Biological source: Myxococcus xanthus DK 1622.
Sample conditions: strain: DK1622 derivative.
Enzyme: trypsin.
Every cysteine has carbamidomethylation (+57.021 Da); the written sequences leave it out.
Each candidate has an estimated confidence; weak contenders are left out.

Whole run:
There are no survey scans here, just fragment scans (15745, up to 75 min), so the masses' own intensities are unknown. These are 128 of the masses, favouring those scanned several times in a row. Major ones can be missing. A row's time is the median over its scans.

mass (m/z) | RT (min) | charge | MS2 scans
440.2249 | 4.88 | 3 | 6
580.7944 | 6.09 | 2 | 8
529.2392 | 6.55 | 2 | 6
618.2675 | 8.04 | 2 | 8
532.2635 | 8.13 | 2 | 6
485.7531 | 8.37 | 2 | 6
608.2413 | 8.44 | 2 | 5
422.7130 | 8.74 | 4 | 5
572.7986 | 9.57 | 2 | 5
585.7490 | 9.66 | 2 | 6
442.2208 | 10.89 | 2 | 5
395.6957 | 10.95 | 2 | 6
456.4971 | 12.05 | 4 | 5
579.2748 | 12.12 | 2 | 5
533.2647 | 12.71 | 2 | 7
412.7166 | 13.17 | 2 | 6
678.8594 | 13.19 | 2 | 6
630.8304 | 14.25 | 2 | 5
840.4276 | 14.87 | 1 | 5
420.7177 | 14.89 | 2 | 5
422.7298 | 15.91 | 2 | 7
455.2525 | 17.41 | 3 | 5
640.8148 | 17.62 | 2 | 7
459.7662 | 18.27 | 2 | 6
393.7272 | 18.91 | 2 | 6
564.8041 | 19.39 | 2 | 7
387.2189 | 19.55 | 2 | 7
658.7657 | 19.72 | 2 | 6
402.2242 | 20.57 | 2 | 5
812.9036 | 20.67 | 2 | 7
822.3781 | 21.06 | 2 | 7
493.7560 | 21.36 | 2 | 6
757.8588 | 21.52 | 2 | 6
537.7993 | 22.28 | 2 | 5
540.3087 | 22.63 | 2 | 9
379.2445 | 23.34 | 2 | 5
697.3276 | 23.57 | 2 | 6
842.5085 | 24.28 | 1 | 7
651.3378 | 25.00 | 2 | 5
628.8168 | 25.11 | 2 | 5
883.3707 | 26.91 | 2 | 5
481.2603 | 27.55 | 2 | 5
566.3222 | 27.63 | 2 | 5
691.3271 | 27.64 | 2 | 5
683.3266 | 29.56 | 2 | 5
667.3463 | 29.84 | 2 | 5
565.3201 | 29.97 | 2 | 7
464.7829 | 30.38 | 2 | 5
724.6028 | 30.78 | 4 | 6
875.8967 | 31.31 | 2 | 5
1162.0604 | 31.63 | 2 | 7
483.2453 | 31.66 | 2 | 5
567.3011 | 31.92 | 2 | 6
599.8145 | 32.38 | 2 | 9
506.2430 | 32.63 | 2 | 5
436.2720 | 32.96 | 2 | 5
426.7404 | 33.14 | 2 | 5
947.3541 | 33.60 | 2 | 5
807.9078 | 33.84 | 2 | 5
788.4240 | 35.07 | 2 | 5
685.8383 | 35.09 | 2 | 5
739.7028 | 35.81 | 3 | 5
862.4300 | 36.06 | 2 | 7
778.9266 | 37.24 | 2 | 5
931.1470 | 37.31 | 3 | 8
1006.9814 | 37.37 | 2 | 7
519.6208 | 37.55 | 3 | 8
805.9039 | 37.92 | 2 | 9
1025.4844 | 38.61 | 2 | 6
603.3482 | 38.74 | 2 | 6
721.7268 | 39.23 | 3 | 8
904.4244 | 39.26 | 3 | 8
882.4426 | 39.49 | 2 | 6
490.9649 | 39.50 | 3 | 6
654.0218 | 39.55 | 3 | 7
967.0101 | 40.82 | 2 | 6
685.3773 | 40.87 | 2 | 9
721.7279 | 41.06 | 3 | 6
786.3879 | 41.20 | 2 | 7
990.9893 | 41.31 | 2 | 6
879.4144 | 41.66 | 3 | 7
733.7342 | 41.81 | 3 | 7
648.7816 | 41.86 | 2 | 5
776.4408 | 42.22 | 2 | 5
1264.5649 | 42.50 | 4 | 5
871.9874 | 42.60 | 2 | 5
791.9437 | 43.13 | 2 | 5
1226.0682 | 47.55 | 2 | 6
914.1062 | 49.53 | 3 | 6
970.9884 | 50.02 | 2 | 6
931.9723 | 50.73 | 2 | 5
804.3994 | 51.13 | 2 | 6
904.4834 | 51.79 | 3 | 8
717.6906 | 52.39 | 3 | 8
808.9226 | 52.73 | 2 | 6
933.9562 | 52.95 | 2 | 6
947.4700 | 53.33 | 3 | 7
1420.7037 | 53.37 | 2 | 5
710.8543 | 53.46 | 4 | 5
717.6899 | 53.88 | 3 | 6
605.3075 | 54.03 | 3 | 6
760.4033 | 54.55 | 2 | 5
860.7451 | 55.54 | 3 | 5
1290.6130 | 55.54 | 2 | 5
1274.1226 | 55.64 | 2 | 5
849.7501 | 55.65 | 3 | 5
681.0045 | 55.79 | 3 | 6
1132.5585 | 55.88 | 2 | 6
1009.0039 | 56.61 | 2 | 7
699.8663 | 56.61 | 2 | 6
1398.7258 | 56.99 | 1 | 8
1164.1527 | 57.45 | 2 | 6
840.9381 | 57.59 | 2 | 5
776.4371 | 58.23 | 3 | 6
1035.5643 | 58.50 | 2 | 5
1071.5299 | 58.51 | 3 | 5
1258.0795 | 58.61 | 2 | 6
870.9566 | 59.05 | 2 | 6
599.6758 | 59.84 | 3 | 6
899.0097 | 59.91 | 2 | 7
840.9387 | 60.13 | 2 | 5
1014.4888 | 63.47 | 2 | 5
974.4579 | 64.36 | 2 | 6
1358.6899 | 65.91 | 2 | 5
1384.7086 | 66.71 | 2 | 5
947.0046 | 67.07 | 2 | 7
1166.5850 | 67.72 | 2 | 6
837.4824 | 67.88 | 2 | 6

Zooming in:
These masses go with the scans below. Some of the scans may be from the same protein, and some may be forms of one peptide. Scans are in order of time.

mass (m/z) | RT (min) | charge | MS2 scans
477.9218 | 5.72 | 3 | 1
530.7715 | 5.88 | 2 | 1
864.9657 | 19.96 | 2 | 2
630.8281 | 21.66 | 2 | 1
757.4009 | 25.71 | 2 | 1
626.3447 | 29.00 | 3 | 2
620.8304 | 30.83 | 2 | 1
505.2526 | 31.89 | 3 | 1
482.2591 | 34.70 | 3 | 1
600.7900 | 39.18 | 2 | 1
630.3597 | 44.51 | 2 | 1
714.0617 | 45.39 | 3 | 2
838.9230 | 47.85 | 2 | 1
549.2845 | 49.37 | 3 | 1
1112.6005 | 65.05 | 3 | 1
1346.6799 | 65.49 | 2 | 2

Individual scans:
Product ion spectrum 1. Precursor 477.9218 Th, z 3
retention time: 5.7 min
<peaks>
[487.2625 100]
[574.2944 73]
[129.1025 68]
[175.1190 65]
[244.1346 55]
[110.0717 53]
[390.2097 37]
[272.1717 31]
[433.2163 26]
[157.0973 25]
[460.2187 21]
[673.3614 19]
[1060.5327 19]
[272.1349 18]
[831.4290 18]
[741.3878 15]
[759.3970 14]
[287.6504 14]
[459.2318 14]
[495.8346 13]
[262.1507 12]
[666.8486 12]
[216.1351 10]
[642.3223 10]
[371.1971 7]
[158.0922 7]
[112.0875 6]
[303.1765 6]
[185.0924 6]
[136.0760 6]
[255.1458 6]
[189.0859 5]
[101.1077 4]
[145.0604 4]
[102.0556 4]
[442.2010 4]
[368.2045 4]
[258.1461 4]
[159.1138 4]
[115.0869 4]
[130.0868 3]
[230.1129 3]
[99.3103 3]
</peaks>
Candidate: VGSKTQGTVSPSGAR
Assignment confidence: secure, 99%
From: Efflux transporter, RND family, MFP subunit (MXAN_2968, Q1D846)
Ions assigned: 101.1077 = imm. K; 112.0875 = imm. R-17; 129.1025 = a2; 145.0604 = int GS; 157.0973 = b2; 158.0922 = y1-17; 175.1190 = y1; 185.0924 = int SP; 216.1351 = a3; 230.1129 = int TQ; 244.1346 = y5(2+); 258.1461 = int GTV; 287.6504 = y6(2+); 303.1765 = y3; 371.1971 = b8-18(2+); 390.2097 = y4; 487.2625 = y5; 574.2944 = y6; 666.8486 = y14(2+); 673.3614 = y7; 741.3878 = b8-18; 759.3970 = b8; 831.4290 = y9; 1060.5327 = y11

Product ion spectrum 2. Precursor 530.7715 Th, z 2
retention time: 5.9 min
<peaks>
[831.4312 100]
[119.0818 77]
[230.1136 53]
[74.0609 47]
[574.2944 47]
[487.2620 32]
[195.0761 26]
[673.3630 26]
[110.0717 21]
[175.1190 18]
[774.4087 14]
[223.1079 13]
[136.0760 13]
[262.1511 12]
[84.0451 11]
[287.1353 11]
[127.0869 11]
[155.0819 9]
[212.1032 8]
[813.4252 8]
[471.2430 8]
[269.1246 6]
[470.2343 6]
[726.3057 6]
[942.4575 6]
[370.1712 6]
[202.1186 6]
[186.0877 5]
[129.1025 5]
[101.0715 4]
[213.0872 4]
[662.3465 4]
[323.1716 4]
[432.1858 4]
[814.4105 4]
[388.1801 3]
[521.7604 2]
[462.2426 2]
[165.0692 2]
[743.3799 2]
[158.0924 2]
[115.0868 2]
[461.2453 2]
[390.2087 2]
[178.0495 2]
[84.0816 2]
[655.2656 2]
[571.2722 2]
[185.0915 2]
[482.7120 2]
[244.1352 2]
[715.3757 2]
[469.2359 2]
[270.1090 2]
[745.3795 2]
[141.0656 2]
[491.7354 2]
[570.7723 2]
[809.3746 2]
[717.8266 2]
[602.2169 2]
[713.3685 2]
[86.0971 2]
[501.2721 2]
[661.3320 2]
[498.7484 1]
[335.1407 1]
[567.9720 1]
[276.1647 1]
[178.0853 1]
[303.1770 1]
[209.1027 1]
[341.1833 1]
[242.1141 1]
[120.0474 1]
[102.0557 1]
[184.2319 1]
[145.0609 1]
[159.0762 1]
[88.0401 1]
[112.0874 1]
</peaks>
Relative to scan 1, this peptide measures about 371.22 Da lighter. The peaks in common include scan 1's y1, y3, y4, y5, y5(2+), y7 and y9. Moved by the same mass: that scan's b8 to 388.1801 (b4 here).
Candidate: TQGTVSPSGAR
Assignment confidence: secure, 99%
From: Efflux transporter, RND family, MFP subunit (MXAN_2968, Q1D846)
Ions assigned: 74.0609 = a1; 84.0451 = imm. Q-17; 101.0715 = imm. Q; 112.0874 = imm. R-17; 141.0656 = int GT-18; 145.0609 = int SG; 158.0924 = y1-17; 159.0762 = int GT; 175.1190 = y1; 185.0915 = int SP; 186.0877 = int QG; 202.1186 = a2; 212.1032 = b2-18; 213.0872 = b2-17; 230.1136 = b2; 242.1141 = int PSG; 244.1352 = y5(2+); 269.1246 = b3-18; 270.1090 = b3-17; 287.1353 = b3; 303.1770 = y3; 370.1712 = b4-18; 388.1801 = b4; 390.2087 = y4; 469.2359 = b5-18; 470.2343 = y5-17; 471.2430 = y10-18(2+); 487.2620 = y5; 673.3630 = y7; 774.4087 = y8; 813.4252 = y9-18; 814.4105 = y9-17; 831.4312 = y9; 942.4575 = y10-17

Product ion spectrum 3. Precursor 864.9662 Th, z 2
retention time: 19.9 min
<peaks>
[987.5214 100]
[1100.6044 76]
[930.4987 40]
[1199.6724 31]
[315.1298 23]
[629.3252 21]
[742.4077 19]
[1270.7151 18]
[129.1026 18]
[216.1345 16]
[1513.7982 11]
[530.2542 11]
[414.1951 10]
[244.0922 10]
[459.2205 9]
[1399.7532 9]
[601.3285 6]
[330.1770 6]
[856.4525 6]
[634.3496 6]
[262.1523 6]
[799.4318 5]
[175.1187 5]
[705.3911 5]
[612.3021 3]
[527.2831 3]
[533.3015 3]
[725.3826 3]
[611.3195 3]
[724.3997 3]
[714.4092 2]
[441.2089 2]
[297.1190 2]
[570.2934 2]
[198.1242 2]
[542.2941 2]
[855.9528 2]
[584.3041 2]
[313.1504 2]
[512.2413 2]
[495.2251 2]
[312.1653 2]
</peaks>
Candidate: SKNEAVLGPQATGTISR
Assignment confidence: secure, 99%
From: Efflux transporter, RND family, MFP subunit (MXAN_2968, Q1D846)
Ions assigned: 175.1187 = y1; 198.1242 = b2-18; 216.1345 = b2; 244.0922 = int NE; 262.1523 = y2; 297.1190 = int NEA-18; 312.1653 = b3-18; 313.1504 = b3-17; 315.1298 = int NEA; 330.1770 = b3; 414.1951 = int NEAV; 441.2089 = b4-18; 459.2205 = b4; 512.2413 = b5-18; 530.2542 = b5; 533.3015 = y5; 542.2941 = y11-17(2+); 601.3285 = a6; 611.3195 = b6-18; 612.3021 = b6-17; 629.3252 = b6; 634.3496 = y6; 705.3911 = y7; 714.4092 = a7; 724.3997 = b7-18; 725.3826 = b7-17; 742.4077 = b7; 799.4318 = b8; 855.9528 = precursor-18(2+); 856.4525 = precursor-17(2+); 930.4987 = y9; 987.5214 = y10; 1100.6044 = y11; 1199.6724 = y12; 1270.7151 = y13; 1399.7532 = y14; 1513.7982 = y15

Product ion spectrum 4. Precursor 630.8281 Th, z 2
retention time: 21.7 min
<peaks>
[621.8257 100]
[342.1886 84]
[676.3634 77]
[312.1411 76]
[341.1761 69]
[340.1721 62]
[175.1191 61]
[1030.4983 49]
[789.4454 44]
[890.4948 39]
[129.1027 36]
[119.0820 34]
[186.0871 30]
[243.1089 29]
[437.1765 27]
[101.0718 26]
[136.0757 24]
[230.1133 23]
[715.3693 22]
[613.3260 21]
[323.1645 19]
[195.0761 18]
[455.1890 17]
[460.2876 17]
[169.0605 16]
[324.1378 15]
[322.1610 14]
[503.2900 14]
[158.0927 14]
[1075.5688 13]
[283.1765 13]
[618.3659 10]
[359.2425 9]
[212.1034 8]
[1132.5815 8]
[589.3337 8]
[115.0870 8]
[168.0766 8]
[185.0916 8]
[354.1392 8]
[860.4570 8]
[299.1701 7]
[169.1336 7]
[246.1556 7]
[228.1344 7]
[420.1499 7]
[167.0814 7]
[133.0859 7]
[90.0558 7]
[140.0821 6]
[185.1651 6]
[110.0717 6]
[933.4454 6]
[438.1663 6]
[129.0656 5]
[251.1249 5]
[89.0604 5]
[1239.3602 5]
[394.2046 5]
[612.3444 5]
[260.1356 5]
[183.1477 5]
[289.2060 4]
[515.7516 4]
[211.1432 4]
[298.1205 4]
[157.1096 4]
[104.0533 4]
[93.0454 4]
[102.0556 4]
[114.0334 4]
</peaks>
Candidate: QGGQTLSETLAR
Assignment confidence: secure, 99%
From: TPR domain protein (MXAN_1948, Q1DAY7)
Ions assigned: 101.0718 = a1; 102.0556 = imm. E; 157.1096 = y1-18; 158.0927 = a2; 168.0766 = b2-18; 169.0605 = b2-17; 175.1191 = y1; 186.0871 = b2; 243.1089 = b3; 246.1556 = y2; 354.1392 = b4-17; 359.2425 = y3; 455.1890 = b5-17; 460.2876 = y4; 589.3337 = y5; 621.8257 = precursor-18(2+); 676.3634 = y6; 789.4454 = y7; 890.4948 = y8; 1075.5688 = y10

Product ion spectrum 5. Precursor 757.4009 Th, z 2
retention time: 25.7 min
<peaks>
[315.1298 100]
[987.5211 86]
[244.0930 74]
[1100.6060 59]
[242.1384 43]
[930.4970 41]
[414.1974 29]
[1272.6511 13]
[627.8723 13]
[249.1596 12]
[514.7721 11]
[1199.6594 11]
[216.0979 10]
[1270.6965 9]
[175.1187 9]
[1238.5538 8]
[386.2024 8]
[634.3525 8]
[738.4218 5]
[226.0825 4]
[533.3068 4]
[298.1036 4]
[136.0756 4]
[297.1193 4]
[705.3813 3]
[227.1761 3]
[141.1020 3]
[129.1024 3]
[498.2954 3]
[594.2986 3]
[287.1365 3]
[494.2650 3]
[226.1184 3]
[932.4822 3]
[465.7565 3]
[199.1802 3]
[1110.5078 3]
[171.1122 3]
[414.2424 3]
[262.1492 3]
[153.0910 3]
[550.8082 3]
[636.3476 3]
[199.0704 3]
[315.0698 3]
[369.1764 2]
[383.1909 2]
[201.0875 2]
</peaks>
Against scan 3, the neutral mass is about 215.13 Da lighter. Recurring here: that scan's y5, y6, y7, y9, y10, y11, y12 and y13. Moved by the same mass: scan 3's b4 to 244.0930 (b2 here), b5 to 315.1298 (b3 here), b6 to 414.1974 (b4 here).
Candidate: NEAVLGPQATGTISR
Assignment confidence: secure, 99%
From: Efflux transporter, RND family, MFP subunit (MXAN_2968, Q1D846)
Ions assigned: 171.1122 = int AV; 175.1187 = y1; 201.0875 = int EA; 216.0979 = a2; 226.0825 = b2-18; 226.1184 = int PQ; 244.0930 = b2; 262.1492 = y2; 287.1365 = a3; 297.1193 = b3-18; 298.1036 = b3-17; 315.1298 = b3; 386.2024 = a4; 414.1974 = b4; 465.7565 = y9(2+); 494.2650 = y10(2+); 533.3068 = y5; 550.8082 = y11(2+); 634.3525 = y6; 705.3813 = y7; 930.4970 = y9; 987.5211 = y10; 1100.6060 = y11; 1199.6594 = y12; 1270.6965 = y13

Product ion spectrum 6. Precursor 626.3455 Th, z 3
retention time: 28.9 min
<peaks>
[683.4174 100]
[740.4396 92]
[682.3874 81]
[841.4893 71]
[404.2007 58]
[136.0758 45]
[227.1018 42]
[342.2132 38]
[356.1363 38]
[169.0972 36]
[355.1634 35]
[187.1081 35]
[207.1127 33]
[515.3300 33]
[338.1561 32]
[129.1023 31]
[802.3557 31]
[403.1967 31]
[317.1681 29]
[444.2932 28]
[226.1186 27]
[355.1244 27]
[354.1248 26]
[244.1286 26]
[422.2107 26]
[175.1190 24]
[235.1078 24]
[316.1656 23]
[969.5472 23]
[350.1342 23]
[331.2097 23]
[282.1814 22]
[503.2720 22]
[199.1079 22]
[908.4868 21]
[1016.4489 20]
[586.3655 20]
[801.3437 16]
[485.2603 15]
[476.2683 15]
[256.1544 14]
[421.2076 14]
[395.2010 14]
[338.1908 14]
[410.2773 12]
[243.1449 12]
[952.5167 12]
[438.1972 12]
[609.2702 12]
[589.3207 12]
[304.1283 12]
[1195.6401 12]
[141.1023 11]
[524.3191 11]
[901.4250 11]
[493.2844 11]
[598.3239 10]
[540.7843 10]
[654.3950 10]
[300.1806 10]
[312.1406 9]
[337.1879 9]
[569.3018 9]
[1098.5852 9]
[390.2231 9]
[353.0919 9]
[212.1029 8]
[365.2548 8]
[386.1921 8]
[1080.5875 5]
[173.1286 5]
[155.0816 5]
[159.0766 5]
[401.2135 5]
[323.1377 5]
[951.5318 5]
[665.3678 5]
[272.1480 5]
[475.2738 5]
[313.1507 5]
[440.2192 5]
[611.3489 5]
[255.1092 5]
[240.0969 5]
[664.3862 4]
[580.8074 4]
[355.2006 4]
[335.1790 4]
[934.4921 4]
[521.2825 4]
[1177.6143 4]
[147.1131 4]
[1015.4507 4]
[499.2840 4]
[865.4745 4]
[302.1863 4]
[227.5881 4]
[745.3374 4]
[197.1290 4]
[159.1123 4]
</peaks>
Candidate: ASNKPALPEQTGPAALGVR
Assignment confidence: secure, 99%
From: Efflux transporter, RND family, MFP subunit (MXAN_2968, Q1D846)
Ions assigned: 159.0766 = b2; 175.1190 = y1; 226.1186 = int GPA; 255.1092 = b3-18; 282.1814 = int PAL; 331.2097 = y3; 342.2132 = y7(2+); 355.1634 = int PEQ; 390.2231 = b8(2+); 401.2135 = b4; 410.2773 = int KPAL; 444.2932 = y4; 476.2683 = y10-18(2+); 515.3300 = y5; 569.3018 = b6; 586.3655 = y6; 589.3207 = y12-18(2+); 598.3239 = y12(2+); 654.3950 = a7; 665.3678 = b7-17; 682.3874 = b7; 683.4174 = y7; 740.4396 = y8; 841.4893 = y9; 908.4868 = b9; 951.5318 = y10-18; 952.5167 = y10-17; 969.5472 = y10; 1080.5875 = y11-18; 1098.5852 = y11; 1195.6401 = y12

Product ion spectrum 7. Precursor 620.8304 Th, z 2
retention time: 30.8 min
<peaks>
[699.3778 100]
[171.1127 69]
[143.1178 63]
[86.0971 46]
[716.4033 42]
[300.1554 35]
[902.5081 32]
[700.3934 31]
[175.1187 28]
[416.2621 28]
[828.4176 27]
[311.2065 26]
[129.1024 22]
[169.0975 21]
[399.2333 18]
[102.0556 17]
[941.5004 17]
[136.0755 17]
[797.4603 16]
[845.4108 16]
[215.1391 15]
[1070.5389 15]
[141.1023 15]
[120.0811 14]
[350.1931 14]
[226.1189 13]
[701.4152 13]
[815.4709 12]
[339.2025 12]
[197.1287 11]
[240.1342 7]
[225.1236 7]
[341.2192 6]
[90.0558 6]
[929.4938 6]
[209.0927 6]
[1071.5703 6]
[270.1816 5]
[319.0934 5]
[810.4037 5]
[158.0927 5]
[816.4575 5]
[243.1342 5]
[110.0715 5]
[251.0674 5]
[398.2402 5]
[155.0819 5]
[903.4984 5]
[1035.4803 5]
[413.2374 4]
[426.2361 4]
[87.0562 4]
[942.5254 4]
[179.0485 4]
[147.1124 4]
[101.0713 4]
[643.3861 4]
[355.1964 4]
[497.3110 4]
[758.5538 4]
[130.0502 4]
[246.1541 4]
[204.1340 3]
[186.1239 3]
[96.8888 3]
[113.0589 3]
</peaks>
Candidate: AVELEPADGLAR
Assignment confidence: secure, 99%
From: TPR domain protein (MXAN_1948, Q1DAY7)
Ions assigned: 86.0971 = imm. L/I; 102.0556 = imm. E; 141.1023 = int PA-28; 143.1178 = a2; 158.0927 = y1-17; 169.0975 = int PA; 171.1127 = b2; 175.1187 = y1; 215.1391 = int EL-28; 225.1236 = int EL-18; 243.1342 = int EL; 246.1541 = y2; 300.1554 = b3; 350.1931 = y7(2+); 399.2333 = y4-17; 413.2374 = b4; 416.2621 = y4; 699.3778 = y7; 810.4037 = y8-18; 828.4176 = y8; 941.5004 = y9; 1070.5389 = y10

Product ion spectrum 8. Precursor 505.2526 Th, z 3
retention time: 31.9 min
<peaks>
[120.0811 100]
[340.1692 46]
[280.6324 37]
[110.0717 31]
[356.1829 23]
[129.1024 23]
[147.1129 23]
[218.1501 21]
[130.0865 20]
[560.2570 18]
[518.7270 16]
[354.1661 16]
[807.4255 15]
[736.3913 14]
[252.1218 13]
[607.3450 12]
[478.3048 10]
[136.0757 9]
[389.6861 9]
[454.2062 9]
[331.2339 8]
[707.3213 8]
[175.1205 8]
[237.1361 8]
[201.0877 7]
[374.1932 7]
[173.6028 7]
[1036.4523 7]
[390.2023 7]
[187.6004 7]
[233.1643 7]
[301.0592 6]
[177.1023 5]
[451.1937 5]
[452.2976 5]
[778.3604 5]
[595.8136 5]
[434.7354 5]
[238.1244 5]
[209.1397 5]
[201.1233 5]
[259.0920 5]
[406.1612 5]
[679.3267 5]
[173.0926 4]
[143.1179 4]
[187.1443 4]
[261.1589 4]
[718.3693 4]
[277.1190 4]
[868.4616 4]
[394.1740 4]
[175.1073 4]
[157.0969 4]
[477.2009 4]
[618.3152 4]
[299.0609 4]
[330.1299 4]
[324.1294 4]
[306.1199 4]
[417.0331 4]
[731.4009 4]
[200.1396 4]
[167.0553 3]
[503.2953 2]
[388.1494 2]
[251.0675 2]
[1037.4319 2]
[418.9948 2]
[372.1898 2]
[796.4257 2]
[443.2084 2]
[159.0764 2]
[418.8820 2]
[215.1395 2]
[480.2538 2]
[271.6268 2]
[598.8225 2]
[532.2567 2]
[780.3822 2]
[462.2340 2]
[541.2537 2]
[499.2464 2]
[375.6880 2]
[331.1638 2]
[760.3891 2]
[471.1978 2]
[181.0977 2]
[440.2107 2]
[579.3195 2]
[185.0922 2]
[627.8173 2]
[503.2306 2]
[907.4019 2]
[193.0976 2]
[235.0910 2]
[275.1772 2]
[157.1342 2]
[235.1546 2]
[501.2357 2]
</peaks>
Candidate: HVHEGFAEEFLAK
Assignment confidence: secure, 99%
From: Thioredoxin family protein (MXAN_1913, Q1DB16)
Ions assigned: 110.0717 = imm. H; 120.0811 = imm. F; 129.1024 = y1-18; 130.0865 = y1-17; 147.1129 = y1; 173.0926 = int AE-28; 187.6004 = b3(2+); 200.1396 = y2-18; 201.0877 = int AE; 201.1233 = y2-17; 209.1397 = a2; 218.1501 = y2; 233.1643 = int FL-28; 237.1361 = b2; 252.1218 = b4(2+); 259.0920 = int EE; 261.1589 = int FL; 271.6268 = b5-18(2+); 277.1190 = int EF; 280.6324 = b5(2+); 306.1199 = int HEG-18; 324.1294 = int HEG; 330.1299 = int AEE; 331.2339 = y3; 354.1661 = b6(2+); 356.1829 = b3-18; 372.1898 = int EFL-18; 374.1932 = b3; 388.1494 = int EEF-18; 389.6861 = b7(2+); 390.2023 = int EFL; 406.1612 = int EEF; 454.2062 = b8(2+); 471.1978 = int HEGF; 477.2009 = int FAEE; 478.3048 = y4; 499.2464 = precursor-18(3+); 518.7270 = b9(2+); 560.2570 = b5; 607.3450 = y5; 679.3267 = a6; 707.3213 = b6; 736.3913 = y6; 778.3604 = b7; 807.4255 = y7; 907.4019 = b8; 1036.4523 = b9

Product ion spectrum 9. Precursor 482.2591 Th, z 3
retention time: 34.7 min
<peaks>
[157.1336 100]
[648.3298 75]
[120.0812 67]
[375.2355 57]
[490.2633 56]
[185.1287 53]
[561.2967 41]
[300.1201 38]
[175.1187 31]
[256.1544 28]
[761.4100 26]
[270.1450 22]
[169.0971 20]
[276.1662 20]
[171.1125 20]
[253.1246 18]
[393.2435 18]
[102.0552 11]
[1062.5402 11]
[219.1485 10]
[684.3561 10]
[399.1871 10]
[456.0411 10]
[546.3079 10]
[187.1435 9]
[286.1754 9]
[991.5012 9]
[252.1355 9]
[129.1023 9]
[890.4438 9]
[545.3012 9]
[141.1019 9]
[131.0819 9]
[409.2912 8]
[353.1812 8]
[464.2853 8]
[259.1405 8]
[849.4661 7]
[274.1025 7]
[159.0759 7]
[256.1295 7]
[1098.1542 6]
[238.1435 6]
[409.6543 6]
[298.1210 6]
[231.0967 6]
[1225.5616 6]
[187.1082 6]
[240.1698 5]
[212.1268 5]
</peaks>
Candidate: AITPATELSADVTR
Assignment confidence: secure, 99%
From: Efflux transporter, RND family, MFP subunit (MXAN_2968, Q1D846)
Ions assigned: 102.0552 = imm. E; 131.0819 = int SA-28; 141.1019 = int PA-28; 157.1336 = a2; 159.0759 = int SA; 169.0971 = int PA; 175.1187 = y1; 185.1287 = b2; 231.0967 = int TE; 252.1355 = int TPA-18; 259.1405 = y2-17; 270.1450 = int TPA; 274.1025 = int SAD; 276.1662 = y2; 286.1754 = b3; 375.2355 = y3; 399.1871 = int PATE; 490.2633 = y4; 561.2967 = y5; 648.3298 = y6; 684.3561 = b7; 761.4100 = y7; 890.4438 = y8; 991.5012 = y9; 1062.5402 = y10

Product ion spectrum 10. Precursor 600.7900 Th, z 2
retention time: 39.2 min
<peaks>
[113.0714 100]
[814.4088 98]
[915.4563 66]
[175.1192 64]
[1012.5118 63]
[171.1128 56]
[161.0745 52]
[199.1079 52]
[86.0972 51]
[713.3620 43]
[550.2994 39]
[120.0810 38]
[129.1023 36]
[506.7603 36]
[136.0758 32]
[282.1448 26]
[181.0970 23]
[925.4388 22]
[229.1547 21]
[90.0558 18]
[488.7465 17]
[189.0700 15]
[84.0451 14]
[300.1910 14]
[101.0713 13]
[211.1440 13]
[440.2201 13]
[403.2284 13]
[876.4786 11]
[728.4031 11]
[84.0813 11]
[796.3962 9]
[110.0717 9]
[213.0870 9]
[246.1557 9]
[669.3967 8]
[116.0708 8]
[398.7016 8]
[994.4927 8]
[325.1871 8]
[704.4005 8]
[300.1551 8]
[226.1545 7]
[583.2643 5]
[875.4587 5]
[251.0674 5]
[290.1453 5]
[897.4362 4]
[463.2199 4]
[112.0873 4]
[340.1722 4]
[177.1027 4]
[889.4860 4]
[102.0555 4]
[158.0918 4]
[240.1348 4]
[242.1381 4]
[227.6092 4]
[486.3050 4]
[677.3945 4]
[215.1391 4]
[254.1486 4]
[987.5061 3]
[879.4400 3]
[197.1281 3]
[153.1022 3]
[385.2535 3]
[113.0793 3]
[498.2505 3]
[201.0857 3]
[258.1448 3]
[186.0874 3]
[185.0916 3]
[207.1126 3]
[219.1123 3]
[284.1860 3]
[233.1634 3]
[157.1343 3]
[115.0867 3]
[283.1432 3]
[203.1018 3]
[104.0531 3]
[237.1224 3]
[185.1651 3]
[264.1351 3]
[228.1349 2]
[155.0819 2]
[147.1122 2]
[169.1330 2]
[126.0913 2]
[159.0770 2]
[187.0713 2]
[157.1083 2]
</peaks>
Candidate: GMPTTYFIDR
Assignment confidence: secure, 99%
From: Thioredoxin family protein (MXAN_1913, Q1DB16)
Ions assigned: 86.0972 = imm. L/I; 104.0531 = imm. M; 112.0873 = imm. R-17; 120.0810 = imm. F; 136.0758 = imm. Y; 157.1083 = y1-18; 158.0918 = y1-17; 161.0745 = a2; 171.1128 = int PT-28; 175.1192 = y1; 181.0970 = int PT-18; 185.0916 = int TT-18; 189.0700 = b2; 199.1079 = int PT; 203.1018 = int TT; 282.1448 = int PTT-18; 290.1453 = y2; 300.1551 = int PTT; 398.7016 = y6-18(2+); 403.2284 = y3; 463.2199 = int PTTY; 498.2505 = y8-17(2+); 506.7603 = y8(2+); 550.2994 = y4; 713.3620 = y5; 796.3962 = y6-18; 814.4088 = y6; 915.4563 = y7; 994.4927 = y8-18; 1012.5118 = y8

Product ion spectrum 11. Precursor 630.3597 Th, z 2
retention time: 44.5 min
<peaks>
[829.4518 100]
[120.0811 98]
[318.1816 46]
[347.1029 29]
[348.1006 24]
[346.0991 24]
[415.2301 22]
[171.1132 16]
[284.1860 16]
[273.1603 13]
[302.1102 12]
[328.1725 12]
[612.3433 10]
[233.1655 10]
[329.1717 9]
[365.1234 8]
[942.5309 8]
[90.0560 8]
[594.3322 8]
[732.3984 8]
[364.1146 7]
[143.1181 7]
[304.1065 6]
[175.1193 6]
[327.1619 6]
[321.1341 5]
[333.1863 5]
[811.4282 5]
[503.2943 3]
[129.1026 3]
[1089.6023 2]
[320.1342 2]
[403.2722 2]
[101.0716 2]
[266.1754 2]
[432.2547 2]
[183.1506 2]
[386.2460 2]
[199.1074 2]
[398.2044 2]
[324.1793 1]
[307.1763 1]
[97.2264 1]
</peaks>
Candidate: GLFLPTQAVSAR
Assignment confidence: secure, 99%
From: Efflux transporter, RND family, MFP subunit (MXAN_2968, Q1D846)
Ions assigned: 101.0716 = imm. Q; 120.0811 = imm. F; 143.1181 = a2; 171.1132 = b2; 175.1193 = y1; 199.1074 = int PT; 307.1763 = y6-18(2+); 318.1816 = b3; 333.1863 = y3; 398.2044 = int PTQA; 415.2301 = y8(2+); 432.2547 = y4; 503.2943 = y5; 732.3984 = y7; 811.4282 = b8-17; 829.4518 = y8; 942.5309 = y9; 1089.6023 = y10

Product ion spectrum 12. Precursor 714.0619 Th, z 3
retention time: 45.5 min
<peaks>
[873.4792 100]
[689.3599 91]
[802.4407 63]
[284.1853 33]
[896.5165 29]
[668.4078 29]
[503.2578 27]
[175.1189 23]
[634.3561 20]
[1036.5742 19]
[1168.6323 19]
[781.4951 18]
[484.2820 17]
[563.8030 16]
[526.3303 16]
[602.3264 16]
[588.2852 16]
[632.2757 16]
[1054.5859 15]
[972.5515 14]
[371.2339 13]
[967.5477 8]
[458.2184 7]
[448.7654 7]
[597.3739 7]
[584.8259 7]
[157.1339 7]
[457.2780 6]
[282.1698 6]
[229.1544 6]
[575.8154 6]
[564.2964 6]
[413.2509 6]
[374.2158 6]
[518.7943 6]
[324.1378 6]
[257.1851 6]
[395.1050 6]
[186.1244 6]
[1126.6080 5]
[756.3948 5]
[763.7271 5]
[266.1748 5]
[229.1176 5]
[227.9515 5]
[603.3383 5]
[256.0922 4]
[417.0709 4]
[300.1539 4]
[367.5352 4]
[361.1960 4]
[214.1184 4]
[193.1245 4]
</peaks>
Candidate: KGQVLAALDASNVAISVEQAR
Assignment confidence: secure, 99%
From: Efflux transporter, RND family, MFP subunit (MXAN_2968, Q1D846)
Ions assigned: 175.1189 = y1; 186.1244 = b2; 214.1184 = int NV; 229.1176 = int LD; 300.1539 = int ALD; 374.2158 = y3; 413.2509 = b4; 448.7654 = b9(2+); 484.2820 = b10(2+); 503.2578 = y4; 518.7943 = b11-18(2+); 526.3303 = b5; 575.8154 = b12-18(2+); 584.8259 = b12(2+); 597.3739 = b6; 602.3264 = y5; 634.3561 = b13(2+); 668.4078 = b7; 689.3599 = y6; 781.4951 = b8; 802.4407 = y7; 873.4792 = y8; 896.5165 = b9; 967.5477 = b10; 972.5515 = y9; 1036.5742 = b11-18; 1054.5859 = b11; 1168.6323 = b12

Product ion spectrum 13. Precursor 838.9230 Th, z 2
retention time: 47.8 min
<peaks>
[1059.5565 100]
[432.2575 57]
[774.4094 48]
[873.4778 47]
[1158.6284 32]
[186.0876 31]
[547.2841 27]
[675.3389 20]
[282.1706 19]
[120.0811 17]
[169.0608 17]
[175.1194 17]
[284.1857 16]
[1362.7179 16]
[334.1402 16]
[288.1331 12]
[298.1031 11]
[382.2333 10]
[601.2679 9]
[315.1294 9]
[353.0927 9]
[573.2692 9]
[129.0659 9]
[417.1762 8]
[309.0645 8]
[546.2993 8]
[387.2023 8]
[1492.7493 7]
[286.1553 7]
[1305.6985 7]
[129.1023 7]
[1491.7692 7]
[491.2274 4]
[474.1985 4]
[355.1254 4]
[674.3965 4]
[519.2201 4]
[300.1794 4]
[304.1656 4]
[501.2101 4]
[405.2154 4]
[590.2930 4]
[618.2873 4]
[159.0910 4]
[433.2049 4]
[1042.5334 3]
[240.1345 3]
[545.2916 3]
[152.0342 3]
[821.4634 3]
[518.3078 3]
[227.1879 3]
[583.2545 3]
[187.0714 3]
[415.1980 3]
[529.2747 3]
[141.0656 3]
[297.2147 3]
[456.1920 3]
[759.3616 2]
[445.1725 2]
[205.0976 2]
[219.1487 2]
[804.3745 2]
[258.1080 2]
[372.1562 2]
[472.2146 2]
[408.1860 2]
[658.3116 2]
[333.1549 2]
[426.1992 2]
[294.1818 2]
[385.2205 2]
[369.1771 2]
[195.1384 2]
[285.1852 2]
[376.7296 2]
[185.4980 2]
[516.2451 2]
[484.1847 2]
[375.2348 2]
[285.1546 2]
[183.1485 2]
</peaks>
Candidate: GQEGFVWVVQDGTVR
Assignment confidence: secure, 99%
From: Efflux transporter, RND family, MFP subunit (MXAN_2968, Q1D846)
Ions assigned: 120.0811 = imm. F; 159.0910 = imm. W; 169.0608 = b2-17; 175.1194 = y1; 186.0876 = b2; 187.0714 = int EG; 205.0976 = int GF; 258.1080 = int QE; 286.1553 = int VW; 298.1031 = b3-17; 304.1656 = int GFV; 315.1294 = b3; 334.1402 = int EGF; 355.1254 = b4-17; 372.1562 = b4; 375.2348 = y3; 432.2575 = y4; 491.2274 = a5; 501.2101 = b5-18; 519.2201 = b5; 529.2747 = y5-18; 547.2841 = y5; 590.2930 = a6; 601.2679 = b6-17; 618.2873 = b6; 658.3116 = y6-17; 675.3389 = y6; 774.4094 = y7; 804.3745 = b7; 873.4778 = y8; 1042.5334 = y9-17; 1059.5565 = y9; 1158.6284 = y10; 1305.6985 = y11; 1362.7179 = y12; 1491.7692 = y13

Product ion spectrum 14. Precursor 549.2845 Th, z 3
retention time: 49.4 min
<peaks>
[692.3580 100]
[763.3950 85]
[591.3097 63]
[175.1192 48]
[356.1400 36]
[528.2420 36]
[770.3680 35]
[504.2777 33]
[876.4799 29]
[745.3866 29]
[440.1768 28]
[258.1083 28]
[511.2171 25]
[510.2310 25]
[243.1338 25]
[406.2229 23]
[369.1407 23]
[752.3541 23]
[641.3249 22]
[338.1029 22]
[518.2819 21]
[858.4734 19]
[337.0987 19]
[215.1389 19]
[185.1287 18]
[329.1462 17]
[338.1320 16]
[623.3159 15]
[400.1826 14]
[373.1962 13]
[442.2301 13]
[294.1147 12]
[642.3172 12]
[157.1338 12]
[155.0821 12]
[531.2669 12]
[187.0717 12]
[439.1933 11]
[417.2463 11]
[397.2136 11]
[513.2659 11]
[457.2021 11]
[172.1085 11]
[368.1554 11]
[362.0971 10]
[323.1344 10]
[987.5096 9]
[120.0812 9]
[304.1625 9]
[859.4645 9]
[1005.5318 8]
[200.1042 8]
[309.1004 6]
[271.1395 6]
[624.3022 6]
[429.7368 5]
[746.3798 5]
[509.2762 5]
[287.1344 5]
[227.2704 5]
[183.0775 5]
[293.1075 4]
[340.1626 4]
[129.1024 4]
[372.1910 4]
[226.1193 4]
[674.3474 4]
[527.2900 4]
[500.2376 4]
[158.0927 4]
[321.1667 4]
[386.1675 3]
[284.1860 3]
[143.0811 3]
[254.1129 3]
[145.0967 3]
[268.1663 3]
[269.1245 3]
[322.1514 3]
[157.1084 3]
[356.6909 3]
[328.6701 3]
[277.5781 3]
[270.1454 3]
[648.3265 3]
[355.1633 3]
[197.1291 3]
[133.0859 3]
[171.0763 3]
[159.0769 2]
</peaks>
Candidate: QAADAALELATSSLER
Assignment confidence: secure, 99%
From: Efflux transporter, RND family, MFP subunit (MXAN_2968, Q1D846)
Ions assigned: 143.0811 = int AA; 157.1084 = y1-18; 157.1338 = int AL-28; 158.0927 = y1-17; 159.0769 = int AD-28; 172.1085 = a2; 175.1192 = y1; 183.0775 = b2-17; 185.1287 = int AL; 187.0717 = int AD; 200.1042 = b2; 215.1389 = int LE-28; 243.1338 = int LE; 254.1129 = b3-17; 258.1083 = int AAD; 271.1395 = b3; 287.1344 = y2-17; 304.1625 = y2; 329.1462 = int AADA; 368.1554 = b4-18; 369.1407 = b4-17; 373.1962 = y7-18(2+); 386.1675 = b4; 417.2463 = y3; 429.7368 = y8-18(2+); 439.1933 = b5-18; 440.1768 = b5-17; 457.2021 = b5; 504.2777 = y4; 510.2310 = b6-18; 511.2171 = b6-17; 528.2420 = b6; 591.3097 = y5; 623.3159 = b7-18; 624.3022 = b7-17; 641.3249 = b7; 674.3474 = y6-18; 692.3580 = y6; 745.3866 = y7-18; 752.3541 = b8-18; 763.3950 = y7; 770.3680 = b8; 858.4734 = y8-18; 876.4799 = y8; 987.5096 = y9-18; 1005.5318 = y9

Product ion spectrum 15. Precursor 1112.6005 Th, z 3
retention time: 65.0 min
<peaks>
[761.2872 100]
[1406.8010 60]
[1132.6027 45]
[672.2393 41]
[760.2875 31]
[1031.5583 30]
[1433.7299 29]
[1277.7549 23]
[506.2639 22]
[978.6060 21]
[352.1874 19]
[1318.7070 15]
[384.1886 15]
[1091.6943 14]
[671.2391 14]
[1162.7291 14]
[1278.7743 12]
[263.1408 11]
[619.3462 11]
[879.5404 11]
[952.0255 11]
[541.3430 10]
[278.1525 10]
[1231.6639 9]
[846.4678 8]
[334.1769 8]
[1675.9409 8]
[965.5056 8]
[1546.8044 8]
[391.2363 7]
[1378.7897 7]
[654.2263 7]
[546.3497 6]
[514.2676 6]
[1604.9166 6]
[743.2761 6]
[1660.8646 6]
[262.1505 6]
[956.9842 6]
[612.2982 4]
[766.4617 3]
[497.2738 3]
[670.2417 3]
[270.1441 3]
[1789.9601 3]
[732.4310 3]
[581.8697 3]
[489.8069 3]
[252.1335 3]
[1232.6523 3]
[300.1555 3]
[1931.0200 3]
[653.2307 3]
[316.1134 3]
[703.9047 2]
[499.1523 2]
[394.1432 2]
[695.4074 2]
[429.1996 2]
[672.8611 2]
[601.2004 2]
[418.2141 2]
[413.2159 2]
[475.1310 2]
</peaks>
Candidate: ALVTRPQLVLADEPTANLDSVTGQNIIDLMK
Assignment confidence: secure, 99%
From: ABC transporter, ATP-binding protein (MXAN_2430, Q1D9M3)
Ions assigned: 252.1335 = int PTA-18; 270.1441 = int PTA; 278.1525 = y2; 300.1555 = int LAD; 316.1134 = int ADE; 384.1886 = int PTAN; 391.2363 = y3; 413.2159 = int GQNI; 429.1996 = int LADE; 489.8069 = b9(2+); 497.2738 = int PTANL; 506.2639 = y4; 541.3430 = b5; 546.3497 = b10(2+); 581.8697 = b11(2+); 612.2982 = int PTANLD; 619.3462 = y5; 703.9047 = b13(2+); 732.4310 = y6; 766.4617 = b7; 846.4678 = y7; 879.5404 = b8; 952.0255 = b18(2+); 956.9842 = y18-17(2+); 965.5056 = y18(2+); 978.6060 = b9; 1031.5583 = y9; 1091.6943 = b10; 1132.6027 = y10; 1162.7291 = b11; 1231.6639 = y11; 1277.7549 = b12; 1318.7070 = y12; 1406.8010 = b13; 1433.7299 = y13; 1546.8044 = y14; 1604.9166 = b15; 1660.8646 = y15; 1675.9409 = b16; 1789.9601 = b17

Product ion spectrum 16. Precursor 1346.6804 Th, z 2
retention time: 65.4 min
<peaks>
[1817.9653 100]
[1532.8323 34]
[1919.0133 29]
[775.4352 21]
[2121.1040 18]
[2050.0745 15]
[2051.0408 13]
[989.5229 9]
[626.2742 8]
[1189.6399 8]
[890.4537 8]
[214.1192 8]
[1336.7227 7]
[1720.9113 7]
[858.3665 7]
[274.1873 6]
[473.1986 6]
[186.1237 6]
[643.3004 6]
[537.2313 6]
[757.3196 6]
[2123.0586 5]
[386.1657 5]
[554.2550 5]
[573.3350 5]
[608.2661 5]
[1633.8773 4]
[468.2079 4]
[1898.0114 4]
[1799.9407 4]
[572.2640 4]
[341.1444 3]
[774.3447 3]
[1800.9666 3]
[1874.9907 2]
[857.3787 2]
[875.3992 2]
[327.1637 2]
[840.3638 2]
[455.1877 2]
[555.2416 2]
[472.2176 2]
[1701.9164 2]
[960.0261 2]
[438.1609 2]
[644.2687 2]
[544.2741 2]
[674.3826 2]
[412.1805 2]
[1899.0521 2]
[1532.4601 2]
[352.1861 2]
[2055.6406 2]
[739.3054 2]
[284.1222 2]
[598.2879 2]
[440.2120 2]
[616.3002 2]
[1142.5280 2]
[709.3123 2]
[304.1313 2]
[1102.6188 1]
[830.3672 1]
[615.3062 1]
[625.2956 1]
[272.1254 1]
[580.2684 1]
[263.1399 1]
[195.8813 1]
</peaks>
Candidate: NVGDSVAMTPSTPVFSIVDTTGLEVR
Assignment confidence: secure, 99%
From: Efflux transporter, RND family, MFP subunit (MXAN_2968, Q1D846)
Ions assigned: 186.1237 = a2; 214.1192 = b2; 272.1254 = int VGD; 274.1873 = y2; 304.1313 = int AMT; 386.1657 = b4; 455.1877 = b5-18; 473.1986 = b5; 544.2741 = a6; 554.2550 = b6-18; 555.2416 = b6-17; 572.2640 = b6; 573.3350 = y5; 615.3062 = a7; 625.2956 = b7-18; 626.2742 = b7-17; 643.3004 = b7; 674.3826 = y6; 757.3196 = b8-17; 774.3447 = b8; 775.4352 = y7; 857.3787 = b9-18; 858.3665 = b9-17; 875.3992 = b9; 890.4537 = y8; 960.0261 = y18(2+); 989.5229 = y9; 1102.6188 = y10; 1142.5280 = b12-18; 1189.6399 = y11; 1336.7227 = y12; 1532.8323 = y14; 1633.8773 = y15; 1720.9113 = y16; 1799.9407 = y17-18; 1800.9666 = y17-17; 1817.9653 = y17; 1919.0133 = y18; 2050.0745 = y19; 2121.1040 = y20

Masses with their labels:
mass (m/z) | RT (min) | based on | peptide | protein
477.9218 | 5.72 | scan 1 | VGSKTQGTVSPSGAR | Efflux transporter, RND family, MFP subunit (Q1D846)
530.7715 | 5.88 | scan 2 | TQGTVSPSGAR | Efflux transporter, RND family, MFP subunit (Q1D846)
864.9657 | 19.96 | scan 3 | SKNEAVLGPQATGTISR | Efflux transporter, RND family, MFP subunit (Q1D846)
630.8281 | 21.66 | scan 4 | QGGQTLSETLAR | TPR domain protein (Q1DAY7)
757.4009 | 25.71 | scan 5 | NEAVLGPQATGTISR | Efflux transporter, RND family, MFP subunit (Q1D846)
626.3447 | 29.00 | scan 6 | ASNKPALPEQTGPAALGVR | Efflux transporter, RND family, MFP subunit (Q1D846)
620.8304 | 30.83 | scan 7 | AVELEPADGLAR | TPR domain protein (Q1DAY7)
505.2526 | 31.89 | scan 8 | HVHEGFAEEFLAK | Thioredoxin family protein (Q1DB16)
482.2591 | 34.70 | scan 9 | AITPATELSADVTR | Efflux transporter, RND family, MFP subunit (Q1D846)
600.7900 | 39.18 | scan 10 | GMPTTYFIDR | Thioredoxin family protein (Q1DB16)
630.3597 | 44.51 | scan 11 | GLFLPTQAVSAR | Efflux transporter, RND family, MFP subunit (Q1D846)
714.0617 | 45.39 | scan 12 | KGQVLAALDASNVAISVEQAR | Efflux transporter, RND family, MFP subunit (Q1D846)
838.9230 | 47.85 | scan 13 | GQEGFVWVVQDGTVR | Efflux transporter, RND family, MFP subunit (Q1D846)
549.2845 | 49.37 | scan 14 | QAADAALELATSSLER | Efflux transporter, RND family, MFP subunit (Q1D846)
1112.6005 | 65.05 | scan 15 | ALVTRPQLVLADEPTANLDSVTGQNIIDLMK | ABC transporter, ATP-binding protein (Q1D9M3)
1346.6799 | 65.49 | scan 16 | NVGDSVAMTPSTPVFSIVDTTGLEVR | Efflux transporter, RND family, MFP subunit (Q1D846)

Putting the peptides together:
- Scans 1, 2, 3, 5, 6, 9, 11, 12, 13, 14 and 16: 11 peptides of Efflux transporter, RND family, MFP subunit (MXAN_2968, Q1D846). These scans cover residues 30-62, 69-85, 96-116, 120-135, 197-222, 235-249 and 303-329 of its 373 residues.
- Scans 4 and 7: 2 peptides of TPR domain protein (MXAN_1948, Q1DAY7). These scans cover residues 680-691 and 1365-1376 of its 1426 residues.
- Scans 8 and 10: 2 peptides of Thioredoxin family protein (MXAN_1913, Q1DB16). These scans cover residues 95-104 and 110-122 of its 136 residues.